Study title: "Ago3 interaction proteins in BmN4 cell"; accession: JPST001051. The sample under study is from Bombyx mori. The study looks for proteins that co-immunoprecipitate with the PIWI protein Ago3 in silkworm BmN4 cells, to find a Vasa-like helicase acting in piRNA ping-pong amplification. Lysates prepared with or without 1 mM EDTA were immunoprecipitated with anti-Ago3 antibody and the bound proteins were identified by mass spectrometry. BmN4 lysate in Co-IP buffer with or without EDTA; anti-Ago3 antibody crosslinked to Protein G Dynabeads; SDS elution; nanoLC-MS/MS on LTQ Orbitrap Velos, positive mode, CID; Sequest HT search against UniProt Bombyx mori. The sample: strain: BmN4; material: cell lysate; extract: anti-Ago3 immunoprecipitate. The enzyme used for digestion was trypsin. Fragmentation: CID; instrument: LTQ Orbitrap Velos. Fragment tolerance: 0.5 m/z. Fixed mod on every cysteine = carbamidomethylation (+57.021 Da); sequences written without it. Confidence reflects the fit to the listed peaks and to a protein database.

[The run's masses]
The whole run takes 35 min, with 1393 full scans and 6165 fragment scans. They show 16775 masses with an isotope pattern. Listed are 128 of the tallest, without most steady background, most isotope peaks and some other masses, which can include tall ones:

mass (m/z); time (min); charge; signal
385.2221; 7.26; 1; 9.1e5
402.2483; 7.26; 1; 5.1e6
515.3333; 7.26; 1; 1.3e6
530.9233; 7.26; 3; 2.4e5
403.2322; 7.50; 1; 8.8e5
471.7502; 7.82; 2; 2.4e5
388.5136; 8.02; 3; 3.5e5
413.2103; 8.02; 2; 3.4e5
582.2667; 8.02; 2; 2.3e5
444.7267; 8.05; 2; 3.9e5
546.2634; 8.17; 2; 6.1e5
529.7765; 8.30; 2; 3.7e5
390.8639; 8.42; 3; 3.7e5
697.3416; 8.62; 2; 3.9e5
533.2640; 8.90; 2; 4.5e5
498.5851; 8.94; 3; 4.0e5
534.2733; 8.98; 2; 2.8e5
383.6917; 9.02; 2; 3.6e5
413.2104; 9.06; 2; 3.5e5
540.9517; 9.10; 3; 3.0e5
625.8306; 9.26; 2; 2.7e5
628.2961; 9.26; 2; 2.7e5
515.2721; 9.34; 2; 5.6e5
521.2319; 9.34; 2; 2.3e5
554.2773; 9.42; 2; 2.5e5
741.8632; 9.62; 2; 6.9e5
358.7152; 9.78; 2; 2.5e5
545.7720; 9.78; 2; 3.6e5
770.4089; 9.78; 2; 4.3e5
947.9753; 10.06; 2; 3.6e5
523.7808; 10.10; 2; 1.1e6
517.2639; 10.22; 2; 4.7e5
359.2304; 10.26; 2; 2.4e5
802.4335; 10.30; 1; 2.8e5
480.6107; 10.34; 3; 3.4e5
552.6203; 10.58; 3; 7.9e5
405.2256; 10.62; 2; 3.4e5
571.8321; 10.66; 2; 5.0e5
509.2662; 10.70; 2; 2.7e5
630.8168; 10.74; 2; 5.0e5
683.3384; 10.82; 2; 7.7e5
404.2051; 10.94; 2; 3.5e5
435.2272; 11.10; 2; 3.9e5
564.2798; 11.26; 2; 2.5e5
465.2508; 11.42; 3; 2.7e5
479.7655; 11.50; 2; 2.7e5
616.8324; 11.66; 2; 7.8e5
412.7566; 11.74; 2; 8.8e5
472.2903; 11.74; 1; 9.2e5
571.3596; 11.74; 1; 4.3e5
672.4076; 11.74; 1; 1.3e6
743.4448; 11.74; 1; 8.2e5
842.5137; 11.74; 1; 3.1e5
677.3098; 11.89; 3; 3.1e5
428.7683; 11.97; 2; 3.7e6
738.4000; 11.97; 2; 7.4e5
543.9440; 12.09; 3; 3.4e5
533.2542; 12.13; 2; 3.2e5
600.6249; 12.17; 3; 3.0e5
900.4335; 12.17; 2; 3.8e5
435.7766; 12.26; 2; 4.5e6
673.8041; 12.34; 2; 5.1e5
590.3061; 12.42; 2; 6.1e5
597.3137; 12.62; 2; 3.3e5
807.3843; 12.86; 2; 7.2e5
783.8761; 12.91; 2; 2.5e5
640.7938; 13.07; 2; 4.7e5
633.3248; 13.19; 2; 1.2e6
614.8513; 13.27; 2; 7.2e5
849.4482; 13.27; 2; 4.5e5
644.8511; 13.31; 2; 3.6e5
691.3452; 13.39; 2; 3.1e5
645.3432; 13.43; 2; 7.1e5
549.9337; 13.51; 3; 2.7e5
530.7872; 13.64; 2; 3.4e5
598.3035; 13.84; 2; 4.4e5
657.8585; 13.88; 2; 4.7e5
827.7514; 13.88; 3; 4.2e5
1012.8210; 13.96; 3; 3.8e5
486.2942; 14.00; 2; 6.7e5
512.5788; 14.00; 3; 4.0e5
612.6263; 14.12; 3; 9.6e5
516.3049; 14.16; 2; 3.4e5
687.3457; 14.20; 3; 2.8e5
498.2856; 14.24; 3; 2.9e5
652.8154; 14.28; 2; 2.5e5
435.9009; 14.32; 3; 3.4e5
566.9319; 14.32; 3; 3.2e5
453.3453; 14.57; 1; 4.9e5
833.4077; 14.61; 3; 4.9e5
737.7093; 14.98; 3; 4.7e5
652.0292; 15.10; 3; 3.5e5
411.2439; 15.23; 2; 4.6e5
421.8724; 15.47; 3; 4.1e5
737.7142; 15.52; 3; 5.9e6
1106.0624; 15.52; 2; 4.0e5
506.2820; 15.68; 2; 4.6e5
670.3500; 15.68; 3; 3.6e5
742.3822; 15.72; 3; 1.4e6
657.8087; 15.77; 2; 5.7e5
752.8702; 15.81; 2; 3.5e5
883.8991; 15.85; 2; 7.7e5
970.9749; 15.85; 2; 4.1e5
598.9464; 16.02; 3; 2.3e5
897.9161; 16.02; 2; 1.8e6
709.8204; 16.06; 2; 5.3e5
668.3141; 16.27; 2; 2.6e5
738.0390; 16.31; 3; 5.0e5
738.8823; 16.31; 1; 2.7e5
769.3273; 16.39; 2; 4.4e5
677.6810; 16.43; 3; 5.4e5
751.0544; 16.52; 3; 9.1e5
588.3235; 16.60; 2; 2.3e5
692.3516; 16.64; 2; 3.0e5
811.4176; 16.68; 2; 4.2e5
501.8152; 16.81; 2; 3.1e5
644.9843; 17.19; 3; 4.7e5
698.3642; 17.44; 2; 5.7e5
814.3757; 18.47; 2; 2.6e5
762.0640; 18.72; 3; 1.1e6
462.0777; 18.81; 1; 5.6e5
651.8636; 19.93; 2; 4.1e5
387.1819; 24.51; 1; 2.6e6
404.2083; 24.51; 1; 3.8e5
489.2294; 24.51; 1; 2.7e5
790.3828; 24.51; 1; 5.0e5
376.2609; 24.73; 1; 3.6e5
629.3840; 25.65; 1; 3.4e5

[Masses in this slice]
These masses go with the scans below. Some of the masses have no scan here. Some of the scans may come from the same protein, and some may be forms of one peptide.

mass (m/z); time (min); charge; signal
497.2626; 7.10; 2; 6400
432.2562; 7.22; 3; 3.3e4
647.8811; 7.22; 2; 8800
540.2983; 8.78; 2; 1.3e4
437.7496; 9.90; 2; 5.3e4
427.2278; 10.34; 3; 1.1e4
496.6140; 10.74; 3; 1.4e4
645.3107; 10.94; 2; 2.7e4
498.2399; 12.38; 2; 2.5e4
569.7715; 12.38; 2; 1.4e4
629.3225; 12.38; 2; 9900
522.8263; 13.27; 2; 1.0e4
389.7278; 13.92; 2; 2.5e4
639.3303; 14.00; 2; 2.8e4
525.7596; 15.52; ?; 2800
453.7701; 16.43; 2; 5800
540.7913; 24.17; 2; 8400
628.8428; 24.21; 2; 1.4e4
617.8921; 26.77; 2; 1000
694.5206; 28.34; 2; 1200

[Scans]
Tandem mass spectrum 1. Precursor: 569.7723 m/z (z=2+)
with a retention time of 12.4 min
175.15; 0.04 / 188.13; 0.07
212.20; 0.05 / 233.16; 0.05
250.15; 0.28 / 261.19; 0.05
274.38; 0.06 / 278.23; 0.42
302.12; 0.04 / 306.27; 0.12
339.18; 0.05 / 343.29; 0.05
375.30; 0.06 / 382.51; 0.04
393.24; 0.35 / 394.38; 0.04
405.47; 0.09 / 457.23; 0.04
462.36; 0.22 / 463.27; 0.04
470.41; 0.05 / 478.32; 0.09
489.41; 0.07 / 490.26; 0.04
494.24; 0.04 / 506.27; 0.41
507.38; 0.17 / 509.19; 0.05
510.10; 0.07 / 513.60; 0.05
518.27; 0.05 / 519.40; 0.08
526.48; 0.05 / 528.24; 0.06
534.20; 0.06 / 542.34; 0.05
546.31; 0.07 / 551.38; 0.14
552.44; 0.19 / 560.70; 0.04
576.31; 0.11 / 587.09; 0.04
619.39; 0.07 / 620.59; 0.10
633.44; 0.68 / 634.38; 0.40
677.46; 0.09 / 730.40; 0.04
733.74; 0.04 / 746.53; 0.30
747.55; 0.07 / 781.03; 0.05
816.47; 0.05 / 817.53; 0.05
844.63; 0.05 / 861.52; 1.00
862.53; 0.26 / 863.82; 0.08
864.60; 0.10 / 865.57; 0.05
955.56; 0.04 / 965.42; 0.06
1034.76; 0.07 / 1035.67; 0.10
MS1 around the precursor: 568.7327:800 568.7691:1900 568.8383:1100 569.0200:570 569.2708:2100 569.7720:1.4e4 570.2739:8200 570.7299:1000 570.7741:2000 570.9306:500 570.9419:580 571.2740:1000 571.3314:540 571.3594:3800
Explained peaks:
| m/z | ion |
|---|---|
| 175.15 | y1 |
| 306.27 | y2 |
| 405.47 | y3 |
| 462.36 | y4 |
| 576.31 | y5 |
| 633.44 | y6 |
| 746.53 | y7 |
| 861.52 | y8 |
| 278.23 | b2 |
| 393.24 | b3 |
| 506.27 | b4 |
| 677.46 | b6 |
| 261.19 | b2-NH3 |
| 375.30 | b3-H2O |
| 489.41 | b4-NH3 |
| 546.31 | b5-NH3 |
| 816.47 | b8-NH3 |
| 250.15 | a2 |
| 478.32 | a4 |
| 394.38 | b3 13C |
| 463.27 | y4 13C |
| 507.38 | b4 13C |
| 747.55 | y7 13C |
| 862.53 | y8 13C |
Peptide call: NYDLGNGVMR
Chance of being right: 99%
Runners-up: none

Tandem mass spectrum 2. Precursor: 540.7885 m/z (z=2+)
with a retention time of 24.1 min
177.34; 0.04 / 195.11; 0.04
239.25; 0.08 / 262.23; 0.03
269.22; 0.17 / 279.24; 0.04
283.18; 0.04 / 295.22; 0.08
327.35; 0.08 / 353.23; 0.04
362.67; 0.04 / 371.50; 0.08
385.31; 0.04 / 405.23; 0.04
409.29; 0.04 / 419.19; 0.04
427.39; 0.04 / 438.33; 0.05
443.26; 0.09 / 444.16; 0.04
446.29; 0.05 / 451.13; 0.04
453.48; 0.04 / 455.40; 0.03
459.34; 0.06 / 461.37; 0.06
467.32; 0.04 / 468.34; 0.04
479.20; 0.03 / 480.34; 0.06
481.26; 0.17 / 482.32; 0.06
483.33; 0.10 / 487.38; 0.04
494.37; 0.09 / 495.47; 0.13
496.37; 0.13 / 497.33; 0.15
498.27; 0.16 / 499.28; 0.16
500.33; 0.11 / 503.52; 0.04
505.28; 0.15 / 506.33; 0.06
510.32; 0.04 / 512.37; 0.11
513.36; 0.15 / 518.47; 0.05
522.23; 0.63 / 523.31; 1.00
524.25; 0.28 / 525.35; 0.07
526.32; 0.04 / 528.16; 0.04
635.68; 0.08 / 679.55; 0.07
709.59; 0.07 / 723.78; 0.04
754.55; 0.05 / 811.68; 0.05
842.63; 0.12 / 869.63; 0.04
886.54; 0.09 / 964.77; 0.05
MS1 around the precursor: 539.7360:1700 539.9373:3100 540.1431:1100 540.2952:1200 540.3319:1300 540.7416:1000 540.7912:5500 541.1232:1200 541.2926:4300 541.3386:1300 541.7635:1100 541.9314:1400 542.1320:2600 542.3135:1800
Explained peaks: none made
Peptide call: no peptide assigned

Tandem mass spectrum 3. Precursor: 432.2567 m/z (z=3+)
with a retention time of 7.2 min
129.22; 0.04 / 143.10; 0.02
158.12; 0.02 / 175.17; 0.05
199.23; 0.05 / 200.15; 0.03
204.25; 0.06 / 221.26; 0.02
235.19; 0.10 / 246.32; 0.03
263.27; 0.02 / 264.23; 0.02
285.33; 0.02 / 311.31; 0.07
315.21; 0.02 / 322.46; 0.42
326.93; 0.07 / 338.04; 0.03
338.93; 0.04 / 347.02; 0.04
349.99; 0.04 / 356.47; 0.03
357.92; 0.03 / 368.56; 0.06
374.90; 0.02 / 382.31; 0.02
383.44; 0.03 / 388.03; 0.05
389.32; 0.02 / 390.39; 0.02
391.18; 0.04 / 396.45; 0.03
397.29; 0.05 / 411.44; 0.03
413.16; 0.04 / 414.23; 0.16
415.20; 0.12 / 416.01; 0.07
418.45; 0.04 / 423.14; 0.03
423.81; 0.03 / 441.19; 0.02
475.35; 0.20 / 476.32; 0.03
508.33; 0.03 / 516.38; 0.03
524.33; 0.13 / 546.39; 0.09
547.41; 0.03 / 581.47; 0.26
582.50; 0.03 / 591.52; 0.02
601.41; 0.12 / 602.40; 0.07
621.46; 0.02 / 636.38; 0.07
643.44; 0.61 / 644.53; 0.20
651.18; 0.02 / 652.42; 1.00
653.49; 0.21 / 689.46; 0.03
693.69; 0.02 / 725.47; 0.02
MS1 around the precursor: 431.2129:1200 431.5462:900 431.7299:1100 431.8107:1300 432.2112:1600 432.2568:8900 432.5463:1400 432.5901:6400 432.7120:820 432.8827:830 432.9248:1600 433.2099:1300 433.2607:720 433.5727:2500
Explained peaks:
| m/z | ion |
|---|---|
| 475.35 | y5 |
| 546.39 | y6 |
| 643.44 | y7 |
| 322.46 | y7++ |
| 143.10 | b2 |
| 581.47 | b7 |
| 652.42 | b8 |
| 524.33 | b13++ |
| 476.32 | y5 13C |
| 547.41 | y6 13C |
| 582.50 | b7 13C |
| 644.53 | y7 13C |
| 653.49 | b8 13C |
Peptide call: AAAKPAAAPAGAVTK
Chance of being right: 99%
Runners-up: none

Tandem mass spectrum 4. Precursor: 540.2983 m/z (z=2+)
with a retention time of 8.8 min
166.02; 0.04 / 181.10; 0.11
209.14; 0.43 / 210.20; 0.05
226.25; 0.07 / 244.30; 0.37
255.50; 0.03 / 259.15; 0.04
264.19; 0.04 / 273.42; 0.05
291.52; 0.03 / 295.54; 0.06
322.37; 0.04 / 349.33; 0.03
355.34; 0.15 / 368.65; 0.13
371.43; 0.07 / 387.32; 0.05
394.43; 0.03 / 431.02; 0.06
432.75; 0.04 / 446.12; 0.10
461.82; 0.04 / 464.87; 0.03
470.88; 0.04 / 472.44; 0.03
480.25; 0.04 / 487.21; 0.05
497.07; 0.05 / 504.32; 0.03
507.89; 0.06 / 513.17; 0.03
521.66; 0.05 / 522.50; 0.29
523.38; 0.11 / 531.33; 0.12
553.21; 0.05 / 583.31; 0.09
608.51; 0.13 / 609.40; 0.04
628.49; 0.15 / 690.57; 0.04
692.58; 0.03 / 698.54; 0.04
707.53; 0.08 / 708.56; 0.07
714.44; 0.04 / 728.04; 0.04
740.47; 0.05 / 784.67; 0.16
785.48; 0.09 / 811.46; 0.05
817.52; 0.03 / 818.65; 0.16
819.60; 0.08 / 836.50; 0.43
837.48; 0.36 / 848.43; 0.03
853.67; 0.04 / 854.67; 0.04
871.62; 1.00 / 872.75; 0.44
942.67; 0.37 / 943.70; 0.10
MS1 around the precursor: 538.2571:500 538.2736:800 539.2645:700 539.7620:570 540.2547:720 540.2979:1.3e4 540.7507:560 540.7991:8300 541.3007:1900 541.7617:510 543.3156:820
Explained peaks:
| m/z | ion |
|---|---|
| 244.30 | y2 |
| 472.44 | y4 |
| 784.67 | y7 |
| 871.62 | y8 |
| 942.67 | y9 |
| 209.14 | b2 |
| 608.51 | b6 |
| 707.53 | b7 |
| 836.50 | b8 |
| 226.25 | y2-H2O |
| 355.34 | y3-H2O |
| 853.67 | y8-H2O |
| 349.33 | b4-H2O |
| 690.57 | b7-NH3 |
| 818.65 | b8-H2O |
| 181.10 | a2 |
| 531.33 | prec-H2O++ |
| 609.40 | b6 13C |
| 785.48 | y7 13C |
| 872.75 | y8 13C |
| 943.70 | y9 13C |
Peptide call: HASALQVEPK
Chance of being right: 99%
Runners-up: none

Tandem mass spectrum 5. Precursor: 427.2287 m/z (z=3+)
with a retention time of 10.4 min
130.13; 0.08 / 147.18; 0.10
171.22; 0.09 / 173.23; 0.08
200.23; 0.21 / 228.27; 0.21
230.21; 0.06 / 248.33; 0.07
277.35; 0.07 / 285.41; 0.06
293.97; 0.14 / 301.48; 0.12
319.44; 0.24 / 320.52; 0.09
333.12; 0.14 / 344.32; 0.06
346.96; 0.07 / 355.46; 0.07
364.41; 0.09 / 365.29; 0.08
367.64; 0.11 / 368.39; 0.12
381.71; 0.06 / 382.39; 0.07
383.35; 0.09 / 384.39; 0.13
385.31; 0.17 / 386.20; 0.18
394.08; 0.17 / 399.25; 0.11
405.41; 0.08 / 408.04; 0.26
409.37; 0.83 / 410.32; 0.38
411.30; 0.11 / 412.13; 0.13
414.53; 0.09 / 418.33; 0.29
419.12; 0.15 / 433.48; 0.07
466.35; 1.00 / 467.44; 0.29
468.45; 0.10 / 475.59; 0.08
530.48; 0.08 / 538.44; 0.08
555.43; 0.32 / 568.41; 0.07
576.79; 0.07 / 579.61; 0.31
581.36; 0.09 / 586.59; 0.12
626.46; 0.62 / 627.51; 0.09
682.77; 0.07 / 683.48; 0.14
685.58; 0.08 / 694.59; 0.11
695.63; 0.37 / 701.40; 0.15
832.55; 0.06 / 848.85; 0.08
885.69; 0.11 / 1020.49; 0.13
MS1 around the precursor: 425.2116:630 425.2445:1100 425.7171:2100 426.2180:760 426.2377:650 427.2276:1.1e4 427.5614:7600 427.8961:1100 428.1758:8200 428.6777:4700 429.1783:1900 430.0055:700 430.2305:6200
Explained peaks:
| m/z | ion |
|---|---|
| 147.18 | y1 |
| 248.33 | y2 |
| 319.44 | y3 |
| 466.35 | y4 |
| 579.61 | y5 |
| 694.59 | y6 |
| 405.41 | y7++ |
| 285.41 | b2 |
| 414.53 | b3 |
| 586.59 | b5 |
| 293.97 | b5++ |
| 701.40 | b6 |
| 408.04 | b7++ |
| 130.13 | y1-NH3 |
| 230.21 | y2-H2O |
| 568.41 | b5-H2O |
| 683.48 | b6-H2O |
| 467.44 | y4 13C |
Peptide call: RKEGDDIFATK
Chance of being right: 99%
Runners-up: none

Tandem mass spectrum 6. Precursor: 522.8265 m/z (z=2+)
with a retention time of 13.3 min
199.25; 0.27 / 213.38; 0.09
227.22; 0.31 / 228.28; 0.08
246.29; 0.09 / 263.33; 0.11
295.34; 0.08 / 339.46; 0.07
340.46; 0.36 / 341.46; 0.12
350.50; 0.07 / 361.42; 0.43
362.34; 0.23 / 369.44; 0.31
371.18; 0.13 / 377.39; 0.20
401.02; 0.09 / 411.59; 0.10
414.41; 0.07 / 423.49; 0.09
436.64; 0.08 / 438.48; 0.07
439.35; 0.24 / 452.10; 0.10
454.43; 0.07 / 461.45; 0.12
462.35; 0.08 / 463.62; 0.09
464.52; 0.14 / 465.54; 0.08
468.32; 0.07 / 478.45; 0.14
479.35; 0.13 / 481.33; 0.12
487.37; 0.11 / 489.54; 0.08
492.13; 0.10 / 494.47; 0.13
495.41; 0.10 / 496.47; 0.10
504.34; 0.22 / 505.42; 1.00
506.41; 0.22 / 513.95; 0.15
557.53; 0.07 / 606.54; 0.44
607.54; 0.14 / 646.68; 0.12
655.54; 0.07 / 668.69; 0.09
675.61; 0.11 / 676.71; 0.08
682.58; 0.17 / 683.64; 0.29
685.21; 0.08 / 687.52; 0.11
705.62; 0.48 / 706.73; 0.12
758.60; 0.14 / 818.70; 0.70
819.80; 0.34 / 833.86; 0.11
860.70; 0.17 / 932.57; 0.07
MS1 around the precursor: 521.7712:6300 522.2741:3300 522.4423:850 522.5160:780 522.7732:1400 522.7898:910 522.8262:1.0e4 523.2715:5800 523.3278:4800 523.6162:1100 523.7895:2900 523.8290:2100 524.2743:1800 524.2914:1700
Explained peaks:
| m/z | ion |
|---|---|
| 377.39 | y3 |
| 505.42 | y4 |
| 606.54 | y5 |
| 705.62 | y6 |
| 818.70 | y7 |
| 227.22 | b2 |
| 340.46 | b3 |
| 439.35 | b4 |
| 668.69 | b6 |
| 687.52 | y6-H2O |
| 199.25 | a2 |
| 513.95 | prec-H2O++ |
| 506.41 | y4 13C |
| 607.54 | y5 13C |
| 706.73 | y6 13C |
| 819.80 | y7 13C |
Peptide call: LLIVTQTTR
Chance of being right: 99%
Runners-up: none

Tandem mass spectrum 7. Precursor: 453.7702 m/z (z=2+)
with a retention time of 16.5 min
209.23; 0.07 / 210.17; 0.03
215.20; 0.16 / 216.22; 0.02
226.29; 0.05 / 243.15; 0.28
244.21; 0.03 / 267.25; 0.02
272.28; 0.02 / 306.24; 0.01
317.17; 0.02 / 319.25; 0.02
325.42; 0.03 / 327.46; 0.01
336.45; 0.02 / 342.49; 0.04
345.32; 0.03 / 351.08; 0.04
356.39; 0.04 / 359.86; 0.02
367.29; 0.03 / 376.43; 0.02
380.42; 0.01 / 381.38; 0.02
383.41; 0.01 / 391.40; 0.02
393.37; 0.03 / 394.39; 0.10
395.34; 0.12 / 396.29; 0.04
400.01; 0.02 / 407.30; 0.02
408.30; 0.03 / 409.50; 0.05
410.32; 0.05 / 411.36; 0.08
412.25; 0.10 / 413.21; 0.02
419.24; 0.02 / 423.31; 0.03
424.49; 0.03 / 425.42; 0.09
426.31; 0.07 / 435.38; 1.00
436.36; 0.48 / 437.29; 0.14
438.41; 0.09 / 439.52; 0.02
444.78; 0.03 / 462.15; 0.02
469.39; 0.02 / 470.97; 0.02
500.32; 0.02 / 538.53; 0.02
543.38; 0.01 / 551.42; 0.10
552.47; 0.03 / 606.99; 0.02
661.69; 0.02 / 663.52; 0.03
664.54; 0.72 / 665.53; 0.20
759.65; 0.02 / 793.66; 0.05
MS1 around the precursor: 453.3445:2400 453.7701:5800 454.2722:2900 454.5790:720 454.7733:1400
Explained peaks:
| m/z | ion |
|---|---|
| 551.42 | y5 |
| 664.54 | y6 |
| 793.66 | y7 |
| 243.15 | b2 |
| 356.39 | b3 |
| 215.20 | a2 |
| 552.47 | y5 13C |
| 665.53 | y6 13C |
Peptide call: LELISGFK
Chance of being right: 98%
Runners-up: none

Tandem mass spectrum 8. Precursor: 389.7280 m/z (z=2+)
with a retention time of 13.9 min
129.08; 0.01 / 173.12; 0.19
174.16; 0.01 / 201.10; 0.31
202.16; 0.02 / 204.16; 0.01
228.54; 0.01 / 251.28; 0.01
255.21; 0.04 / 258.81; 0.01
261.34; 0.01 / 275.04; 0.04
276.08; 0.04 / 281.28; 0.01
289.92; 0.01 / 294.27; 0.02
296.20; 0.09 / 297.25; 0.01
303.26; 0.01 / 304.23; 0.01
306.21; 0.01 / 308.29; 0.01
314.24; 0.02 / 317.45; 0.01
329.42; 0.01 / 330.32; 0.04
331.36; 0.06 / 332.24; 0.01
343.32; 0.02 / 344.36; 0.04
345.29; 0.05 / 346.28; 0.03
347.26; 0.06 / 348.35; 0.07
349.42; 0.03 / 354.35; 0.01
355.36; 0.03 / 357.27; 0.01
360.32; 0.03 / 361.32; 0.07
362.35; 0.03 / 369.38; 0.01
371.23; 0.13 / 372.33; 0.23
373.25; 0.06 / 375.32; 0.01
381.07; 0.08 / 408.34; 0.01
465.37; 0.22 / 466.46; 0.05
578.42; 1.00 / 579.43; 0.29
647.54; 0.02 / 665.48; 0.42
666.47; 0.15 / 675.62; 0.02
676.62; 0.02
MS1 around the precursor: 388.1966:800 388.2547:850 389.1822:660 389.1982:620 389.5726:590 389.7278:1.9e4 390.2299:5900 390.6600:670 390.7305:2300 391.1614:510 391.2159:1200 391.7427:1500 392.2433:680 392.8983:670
Explained peaks:
| m/z | ion |
|---|---|
| 294.27 | y2 |
| 465.37 | y4 |
| 578.42 | y5 |
| 665.48 | y6 |
| 201.10 | b2 |
| 371.23 | b4 |
| 296.20 | b3-H2O |
| 173.12 | a2 |
| 381.07 | prec-H2O++ |
| 466.46 | y4 13C |
| 579.43 | y5 13C |
| 666.47 | y6 13C |
Peptide call: ISLGNFK
Chance of being right: 85%
Runners-up: other [15%]

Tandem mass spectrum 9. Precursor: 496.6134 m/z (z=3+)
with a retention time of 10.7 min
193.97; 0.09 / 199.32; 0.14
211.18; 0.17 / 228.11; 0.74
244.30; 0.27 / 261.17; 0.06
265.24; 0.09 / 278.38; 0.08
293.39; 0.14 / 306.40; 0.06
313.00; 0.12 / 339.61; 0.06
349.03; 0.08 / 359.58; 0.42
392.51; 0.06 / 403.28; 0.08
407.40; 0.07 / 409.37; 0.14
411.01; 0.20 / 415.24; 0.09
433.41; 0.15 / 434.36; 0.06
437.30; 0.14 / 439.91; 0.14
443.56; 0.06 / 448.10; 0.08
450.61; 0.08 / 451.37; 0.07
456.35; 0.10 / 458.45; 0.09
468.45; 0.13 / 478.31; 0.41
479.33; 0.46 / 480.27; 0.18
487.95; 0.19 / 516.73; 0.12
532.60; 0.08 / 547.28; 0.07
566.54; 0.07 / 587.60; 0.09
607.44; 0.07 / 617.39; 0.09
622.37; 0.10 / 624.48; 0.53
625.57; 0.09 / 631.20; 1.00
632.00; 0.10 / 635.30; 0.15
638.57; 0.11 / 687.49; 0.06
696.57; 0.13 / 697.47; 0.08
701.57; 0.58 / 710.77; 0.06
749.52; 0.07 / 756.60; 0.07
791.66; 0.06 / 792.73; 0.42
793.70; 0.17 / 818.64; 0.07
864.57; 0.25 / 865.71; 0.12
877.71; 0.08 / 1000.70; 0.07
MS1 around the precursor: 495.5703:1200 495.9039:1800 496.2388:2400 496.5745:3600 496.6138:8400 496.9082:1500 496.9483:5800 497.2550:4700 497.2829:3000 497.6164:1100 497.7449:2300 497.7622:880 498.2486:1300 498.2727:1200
Explained peaks:
| m/z | ion |
|---|---|
| 244.30 | y2 |
| 456.35 | y4 |
| 624.48 | y6 |
| 313.00 | y6++ |
| 792.73 | y8 |
| 631.20 | y12++ |
| 228.11 | b2 |
| 458.45 | b4 |
| 696.57 | b6 |
| 864.57 | b8 |
| 566.54 | b11++ |
| 607.44 | y6-NH3 |
| 211.18 | b2-NH3 |
| 625.57 | y6 13C |
| 697.47 | b6 13C |
| 793.70 | y8 13C |
| 865.71 | b8 13C |
Peptide call: VQTEHTPAPAVIPK
Chance of being right: 99%
Runners-up: none

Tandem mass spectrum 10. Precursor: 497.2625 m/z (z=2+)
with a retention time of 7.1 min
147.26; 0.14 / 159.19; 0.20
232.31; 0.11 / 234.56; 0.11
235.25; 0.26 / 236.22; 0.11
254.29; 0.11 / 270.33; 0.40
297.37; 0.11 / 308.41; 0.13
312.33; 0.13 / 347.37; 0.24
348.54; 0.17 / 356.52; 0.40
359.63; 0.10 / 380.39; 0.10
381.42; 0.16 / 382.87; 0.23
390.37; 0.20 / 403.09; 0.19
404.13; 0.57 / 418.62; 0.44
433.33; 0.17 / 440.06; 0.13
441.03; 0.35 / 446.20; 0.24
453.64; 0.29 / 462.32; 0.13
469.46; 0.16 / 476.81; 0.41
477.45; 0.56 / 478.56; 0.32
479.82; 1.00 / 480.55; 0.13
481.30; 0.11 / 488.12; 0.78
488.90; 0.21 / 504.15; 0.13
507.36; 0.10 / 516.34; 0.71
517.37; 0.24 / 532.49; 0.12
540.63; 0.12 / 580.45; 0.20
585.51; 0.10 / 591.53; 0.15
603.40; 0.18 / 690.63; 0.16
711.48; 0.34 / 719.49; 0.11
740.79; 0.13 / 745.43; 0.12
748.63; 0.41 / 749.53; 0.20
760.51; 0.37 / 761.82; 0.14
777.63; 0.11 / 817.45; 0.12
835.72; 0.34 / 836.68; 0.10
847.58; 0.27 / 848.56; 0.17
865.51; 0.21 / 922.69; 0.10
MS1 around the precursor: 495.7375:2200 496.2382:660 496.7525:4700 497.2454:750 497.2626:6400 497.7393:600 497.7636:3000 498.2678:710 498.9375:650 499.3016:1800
Explained peaks:
| m/z | ion |
|---|---|
| 147.26 | y1 |
| 381.42 | y3 |
| 748.63 | y7 |
| 835.72 | y8 |
| 418.62 | y8++ |
| 922.69 | y9 |
| 159.19 | b2 |
| 516.34 | b6 |
| 760.51 | b8 |
| 847.58 | b9 |
| 488.12 | prec-H2O++ |
| 517.37 | b6 13C |
| 749.53 | y7 13C |
| 836.68 | y8 13C |
| 848.56 | b9 13C |
Peptide call: ASSGGRPFSK
Chance of being right: 98%
Runners-up: none

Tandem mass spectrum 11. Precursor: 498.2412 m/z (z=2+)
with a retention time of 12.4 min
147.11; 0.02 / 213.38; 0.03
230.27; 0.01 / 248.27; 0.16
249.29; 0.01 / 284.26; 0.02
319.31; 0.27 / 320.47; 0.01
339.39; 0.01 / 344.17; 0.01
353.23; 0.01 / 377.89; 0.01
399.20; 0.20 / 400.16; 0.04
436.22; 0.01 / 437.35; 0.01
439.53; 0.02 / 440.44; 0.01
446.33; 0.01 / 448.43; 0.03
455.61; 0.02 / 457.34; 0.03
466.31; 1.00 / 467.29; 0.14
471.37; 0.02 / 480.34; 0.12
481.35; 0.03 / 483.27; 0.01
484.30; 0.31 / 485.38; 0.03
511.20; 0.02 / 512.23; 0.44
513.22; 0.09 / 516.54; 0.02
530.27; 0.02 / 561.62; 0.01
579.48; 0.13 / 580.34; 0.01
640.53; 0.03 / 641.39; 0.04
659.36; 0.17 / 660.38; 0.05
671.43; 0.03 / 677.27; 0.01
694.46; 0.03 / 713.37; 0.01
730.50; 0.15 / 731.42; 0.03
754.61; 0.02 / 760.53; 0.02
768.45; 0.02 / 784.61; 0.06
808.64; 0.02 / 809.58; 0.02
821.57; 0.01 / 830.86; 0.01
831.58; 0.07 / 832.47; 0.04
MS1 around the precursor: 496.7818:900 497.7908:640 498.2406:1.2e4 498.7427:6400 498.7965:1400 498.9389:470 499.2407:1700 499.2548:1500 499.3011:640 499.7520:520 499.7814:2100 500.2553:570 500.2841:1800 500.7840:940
Compared with scan 5, this peptide measures about 284.20 Da lighter. Shared peaks include scan 5's y1, y2, y3, y4, y5 and y6.
Explained peaks:
| m/z | ion |
|---|---|
| 147.11 | y1 |
| 248.27 | y2 |
| 319.31 | y3 |
| 466.31 | y4 |
| 579.48 | y5 |
| 694.46 | y6 |
| 530.27 | b5 |
| 448.43 | y4-H2O |
| 399.20 | b4-H2O |
| 512.23 | b5-H2O |
| 659.36 | b6-H2O |
| 730.50 | b7-H2O |
| 831.58 | b8-H2O |
| 400.16 | b4-H2O 13C |
| 467.29 | y4 13C |
| 513.22 | b5-H2O 13C |
| 580.34 | y5 13C |
Peptide call: EGDDIFATK
Chance of being right: 99%
Runners-up: none

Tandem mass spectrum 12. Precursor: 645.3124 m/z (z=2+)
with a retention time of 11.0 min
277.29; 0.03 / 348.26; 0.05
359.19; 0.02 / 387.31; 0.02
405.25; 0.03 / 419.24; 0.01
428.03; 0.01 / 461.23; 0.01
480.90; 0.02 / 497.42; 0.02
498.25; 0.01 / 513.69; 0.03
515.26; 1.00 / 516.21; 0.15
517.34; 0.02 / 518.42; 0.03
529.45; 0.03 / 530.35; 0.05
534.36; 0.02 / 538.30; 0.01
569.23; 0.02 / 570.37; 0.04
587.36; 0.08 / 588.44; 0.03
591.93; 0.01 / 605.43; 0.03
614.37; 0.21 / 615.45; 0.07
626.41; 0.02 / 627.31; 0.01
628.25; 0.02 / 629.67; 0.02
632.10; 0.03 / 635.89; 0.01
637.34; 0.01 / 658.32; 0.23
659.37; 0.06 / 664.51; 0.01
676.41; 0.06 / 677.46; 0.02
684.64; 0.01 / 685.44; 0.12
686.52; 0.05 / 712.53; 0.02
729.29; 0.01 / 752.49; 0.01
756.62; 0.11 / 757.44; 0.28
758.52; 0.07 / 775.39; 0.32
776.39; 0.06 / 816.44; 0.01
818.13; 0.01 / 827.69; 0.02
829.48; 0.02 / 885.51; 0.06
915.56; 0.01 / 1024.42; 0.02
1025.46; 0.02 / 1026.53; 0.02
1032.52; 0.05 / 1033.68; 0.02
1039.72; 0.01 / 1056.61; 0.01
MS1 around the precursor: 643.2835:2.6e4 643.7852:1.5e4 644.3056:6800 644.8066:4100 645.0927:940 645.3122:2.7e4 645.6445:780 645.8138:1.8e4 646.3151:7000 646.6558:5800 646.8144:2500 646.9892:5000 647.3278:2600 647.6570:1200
Explained peaks:
| m/z | ion |
|---|---|
| 515.26 | y4 |
| 614.37 | y5 |
| 685.44 | y6 |
| 756.62 | y7 |
| 885.51 | y8 |
| 1032.52 | y9 |
| 405.25 | b3 |
| 605.43 | b5 |
| 676.41 | b6 |
| 775.39 | b7 |
| 387.31 | b3-H2O |
| 587.36 | b5-H2O |
| 658.32 | b6-H2O |
| 757.44 | b7-H2O |
| 615.45 | y5 13C |
| 677.46 | b6 13C |
| 686.52 | y6 13C |
| 776.39 | b7 13C |
| 1033.68 | y9 13C |
Peptide call: EQFEAAVPNER
Chance of being right: 99%
Runners-up: none

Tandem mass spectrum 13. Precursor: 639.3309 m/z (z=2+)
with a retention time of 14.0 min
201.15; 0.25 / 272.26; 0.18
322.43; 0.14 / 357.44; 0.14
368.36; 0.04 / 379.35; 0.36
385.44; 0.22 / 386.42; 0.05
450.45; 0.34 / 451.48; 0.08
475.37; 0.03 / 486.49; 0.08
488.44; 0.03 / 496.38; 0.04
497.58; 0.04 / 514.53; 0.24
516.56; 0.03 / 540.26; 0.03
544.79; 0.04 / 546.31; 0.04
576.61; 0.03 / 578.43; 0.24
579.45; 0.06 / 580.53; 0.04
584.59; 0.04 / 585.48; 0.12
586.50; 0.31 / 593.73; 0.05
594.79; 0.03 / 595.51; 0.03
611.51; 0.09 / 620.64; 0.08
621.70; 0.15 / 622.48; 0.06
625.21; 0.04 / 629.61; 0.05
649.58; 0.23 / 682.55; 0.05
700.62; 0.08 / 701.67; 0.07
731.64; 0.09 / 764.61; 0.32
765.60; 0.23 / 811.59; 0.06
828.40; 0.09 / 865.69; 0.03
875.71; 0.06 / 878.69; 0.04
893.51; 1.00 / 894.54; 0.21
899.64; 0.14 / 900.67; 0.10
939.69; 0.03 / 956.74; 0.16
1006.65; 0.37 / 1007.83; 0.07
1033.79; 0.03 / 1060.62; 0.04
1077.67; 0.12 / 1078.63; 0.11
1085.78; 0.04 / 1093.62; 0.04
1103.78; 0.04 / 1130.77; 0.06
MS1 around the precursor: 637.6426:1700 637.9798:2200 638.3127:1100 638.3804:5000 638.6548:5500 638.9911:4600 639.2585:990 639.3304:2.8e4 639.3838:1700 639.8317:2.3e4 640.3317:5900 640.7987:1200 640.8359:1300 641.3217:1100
Explained peaks:
| m/z | ion |
|---|---|
| 322.43 | y2 |
| 379.35 | y3 |
| 450.45 | y4 |
| 578.43 | y5 |
| 649.58 | y6 |
| 764.61 | y7 |
| 893.51 | y8 |
| 1006.65 | y9 |
| 1077.67 | y10 |
| 201.15 | b2 |
| 272.26 | b3 |
| 385.44 | b4 |
| 514.53 | b5 |
| 629.61 | b6 |
| 700.62 | b7 |
| 828.40 | b8 |
| 899.64 | b9 |
| 956.74 | b10 |
| 1103.78 | b11 |
| 1060.62 | y10-NH3 |
| 496.38 | b5-H2O |
| 611.51 | b6-H2O |
| 682.55 | b7-H2O |
| 811.59 | b8-NH3 |
| 939.69 | b10-NH3 |
| 1085.78 | b11-H2O |
| 357.44 | a4 |
| 486.49 | a5 |
| 386.42 | b4 13C |
| 451.48 | y4 13C |
| 579.45 | y5 13C |
| 894.54 | y8 13C |
| 900.67 | b9 13C |
| 1007.83 | y9 13C |
Peptide call: SLAIEDAQAGFR
Chance of being right: 99%
Runners-up: none

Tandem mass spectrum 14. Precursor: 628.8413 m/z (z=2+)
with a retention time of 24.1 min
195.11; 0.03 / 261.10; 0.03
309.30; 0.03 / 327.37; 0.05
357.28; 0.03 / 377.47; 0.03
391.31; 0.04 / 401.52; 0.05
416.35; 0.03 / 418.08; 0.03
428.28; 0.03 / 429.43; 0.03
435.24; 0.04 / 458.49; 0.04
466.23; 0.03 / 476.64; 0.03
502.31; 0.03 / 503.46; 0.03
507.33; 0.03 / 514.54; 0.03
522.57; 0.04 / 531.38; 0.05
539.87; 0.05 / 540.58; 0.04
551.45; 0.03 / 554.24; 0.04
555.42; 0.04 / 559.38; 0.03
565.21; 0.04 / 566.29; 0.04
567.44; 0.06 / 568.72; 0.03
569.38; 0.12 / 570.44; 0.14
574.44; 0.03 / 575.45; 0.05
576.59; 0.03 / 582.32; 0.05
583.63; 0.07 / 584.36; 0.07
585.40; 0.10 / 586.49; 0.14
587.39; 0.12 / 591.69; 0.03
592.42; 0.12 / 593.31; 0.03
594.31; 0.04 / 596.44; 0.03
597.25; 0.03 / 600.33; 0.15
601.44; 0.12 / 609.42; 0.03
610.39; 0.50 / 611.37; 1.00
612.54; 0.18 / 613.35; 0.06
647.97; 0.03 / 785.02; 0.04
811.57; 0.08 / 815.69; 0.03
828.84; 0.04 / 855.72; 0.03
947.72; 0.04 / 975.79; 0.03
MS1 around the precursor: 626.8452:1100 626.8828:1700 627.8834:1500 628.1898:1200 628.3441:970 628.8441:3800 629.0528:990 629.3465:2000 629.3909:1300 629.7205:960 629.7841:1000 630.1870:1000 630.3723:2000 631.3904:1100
Explained peaks:
| m/z | ion |
|---|---|
| 574.44 | y5 |
| 357.28 | b3 |
| 584.36 | b5 |
Peptide call: QLDNIVGERGR
Chance of being right: 35%
Runners-up: other [65%]

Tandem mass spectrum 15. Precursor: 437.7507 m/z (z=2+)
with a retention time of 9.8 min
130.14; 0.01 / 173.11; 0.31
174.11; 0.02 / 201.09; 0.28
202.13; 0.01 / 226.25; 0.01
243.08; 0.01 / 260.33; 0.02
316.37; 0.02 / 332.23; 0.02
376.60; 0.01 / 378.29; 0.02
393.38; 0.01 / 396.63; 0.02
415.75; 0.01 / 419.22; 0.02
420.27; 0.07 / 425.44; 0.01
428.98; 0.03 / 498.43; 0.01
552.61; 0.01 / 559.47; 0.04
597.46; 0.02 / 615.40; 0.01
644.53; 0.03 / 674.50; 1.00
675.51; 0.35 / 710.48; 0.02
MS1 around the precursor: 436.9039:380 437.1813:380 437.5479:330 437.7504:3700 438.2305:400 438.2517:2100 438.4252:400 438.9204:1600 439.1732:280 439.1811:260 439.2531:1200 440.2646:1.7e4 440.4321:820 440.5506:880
Explained peaks:
| m/z | ion |
|---|---|
| 260.33 | y2 |
| 559.47 | y5 |
| 674.50 | y6 |
| 201.09 | b2 |
| 615.40 | b6 |
| 378.29 | y7-H2O++ |
| 710.48 | b7-H2O |
| 173.11 | a2 |
| 428.98 | prec-H2O++ |
| 675.51 | y6 13C |
Peptide call: TVDEAVIK
Chance of being right: 90%
Runners-up: none

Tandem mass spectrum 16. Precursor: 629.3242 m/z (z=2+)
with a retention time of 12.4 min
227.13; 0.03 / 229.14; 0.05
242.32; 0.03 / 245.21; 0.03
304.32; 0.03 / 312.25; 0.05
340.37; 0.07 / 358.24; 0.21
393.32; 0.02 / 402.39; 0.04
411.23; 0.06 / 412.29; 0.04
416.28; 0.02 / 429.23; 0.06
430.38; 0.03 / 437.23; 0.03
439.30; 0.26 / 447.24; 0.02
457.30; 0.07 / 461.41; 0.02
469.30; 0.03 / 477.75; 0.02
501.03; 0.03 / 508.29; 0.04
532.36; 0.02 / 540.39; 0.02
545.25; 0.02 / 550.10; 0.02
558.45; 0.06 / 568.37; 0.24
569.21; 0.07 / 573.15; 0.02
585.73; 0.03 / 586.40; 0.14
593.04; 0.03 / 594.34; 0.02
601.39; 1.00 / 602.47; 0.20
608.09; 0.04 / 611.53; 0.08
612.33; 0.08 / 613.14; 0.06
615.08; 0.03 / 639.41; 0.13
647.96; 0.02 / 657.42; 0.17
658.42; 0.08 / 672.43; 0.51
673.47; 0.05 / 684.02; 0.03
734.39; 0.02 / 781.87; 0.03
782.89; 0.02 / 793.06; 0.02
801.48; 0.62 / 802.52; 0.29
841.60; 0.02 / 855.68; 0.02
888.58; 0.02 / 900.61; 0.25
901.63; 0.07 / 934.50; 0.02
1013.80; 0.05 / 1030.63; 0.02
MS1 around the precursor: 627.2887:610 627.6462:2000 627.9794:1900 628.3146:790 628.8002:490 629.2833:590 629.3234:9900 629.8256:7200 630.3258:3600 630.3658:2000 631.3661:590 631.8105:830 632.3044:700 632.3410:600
Explained peaks:
| m/z | ion |
|---|---|
| 304.32 | y2 |
| 601.39 | y5 |
| 672.43 | y6 |
| 801.48 | y7 |
| 900.61 | y8 |
| 245.21 | b2 |
| 358.24 | b3 |
| 457.30 | b4 |
| 586.40 | b5 |
| 657.42 | b6 |
| 841.60 | b8 |
| 227.13 | b2-H2O |
| 439.30 | b4-H2O |
| 568.37 | b5-H2O |
| 639.41 | b6-H2O |
| 429.23 | a4 |
| 569.21 | b5-H2O 13C |
| 602.47 | y5 13C |
| 658.42 | b6 13C |
| 673.47 | y6 13C |
| 802.52 | y7 13C |
| 901.63 | y8 13C |
Peptide call: EDIVEAPSIER
Chance of being right: 99%
Runners-up: none

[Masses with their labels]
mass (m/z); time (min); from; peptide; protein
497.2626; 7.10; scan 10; ASSGGRPFSK; Large ribosomal subunit protein eL6 (A0A8R2C754)
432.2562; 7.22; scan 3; AAAKPAAAPAGAVTK; Large ribosomal subunit protein eL6 (A0A8R2C754)
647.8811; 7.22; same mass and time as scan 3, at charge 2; AAAKPAAAPAGAVTK; Large ribosomal subunit protein eL6 (A0A8R2C754)
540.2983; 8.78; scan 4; HASALQVEPK; HTH La-type RNA-binding domain-containing protein (A0A8R2R0S6)
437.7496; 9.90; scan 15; TVDEAVIK; Large ribosomal subunit protein eL6 (A0A8R2C754)
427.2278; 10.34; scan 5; RKEGDDIFATK; Large ribosomal subunit protein eL6 (A0A8R2C754)
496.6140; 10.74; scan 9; VQTEHTPAPAVIPK; HTH La-type RNA-binding domain-containing protein (A0A8R2R0S6)
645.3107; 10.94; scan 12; EQFEAAVPNER; HTH La-type RNA-binding domain-containing protein (A0A8R2R0S6)
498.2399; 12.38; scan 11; EGDDIFATK; Large ribosomal subunit protein eL6 (A0A8R2C754)
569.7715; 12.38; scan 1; NYDLGNGVMR; Large ribosomal subunit protein eL6 (A0A8R2C754)
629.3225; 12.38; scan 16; EDIVEAPSIER; HTH La-type RNA-binding domain-containing protein (A0A8R2R0S6)
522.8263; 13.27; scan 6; LLIVTQTTR; HTH La-type RNA-binding domain-containing protein (A0A8R2R0S6)
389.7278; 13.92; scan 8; ISLGNFK; Large ribosomal subunit protein eL6 (A0A8R2C754)
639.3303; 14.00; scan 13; SLAIEDAQAGFR; HTH La-type RNA-binding domain-containing protein (A0A8R2R0S6)
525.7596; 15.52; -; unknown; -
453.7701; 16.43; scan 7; LELISGFK; HTH La-type RNA-binding domain-containing protein (A0A8R2R0S6)
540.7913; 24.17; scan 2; unknown; -
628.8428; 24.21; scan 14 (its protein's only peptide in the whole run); QLDNIVGERGR (only a guess); KRT6B of Homo sapiens (or a close relative), a contaminant, if the peptide is right (rests on one peptide)
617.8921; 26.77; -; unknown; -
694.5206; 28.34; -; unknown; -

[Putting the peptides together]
- Scans 1, 3, 5, 8, 10, 11 and 15: 7 peptides of Large ribosomal subunit protein eL6 (A0A8R2C754). These scans cover residues 8-22, 31-40, 104-113, 179-185, 208-218 and 234-241 of its 273 residues.
- Scans 4, 6, 7, 9, 12, 13 and 16: 7 peptides of HTH La-type RNA-binding domain-containing protein (A0A8R2R0S6). These scans cover residues 149-162, 477-484, 547-557, 817-825, 888-898, 1072-1083 and 1137-1146 of its 1263 residues.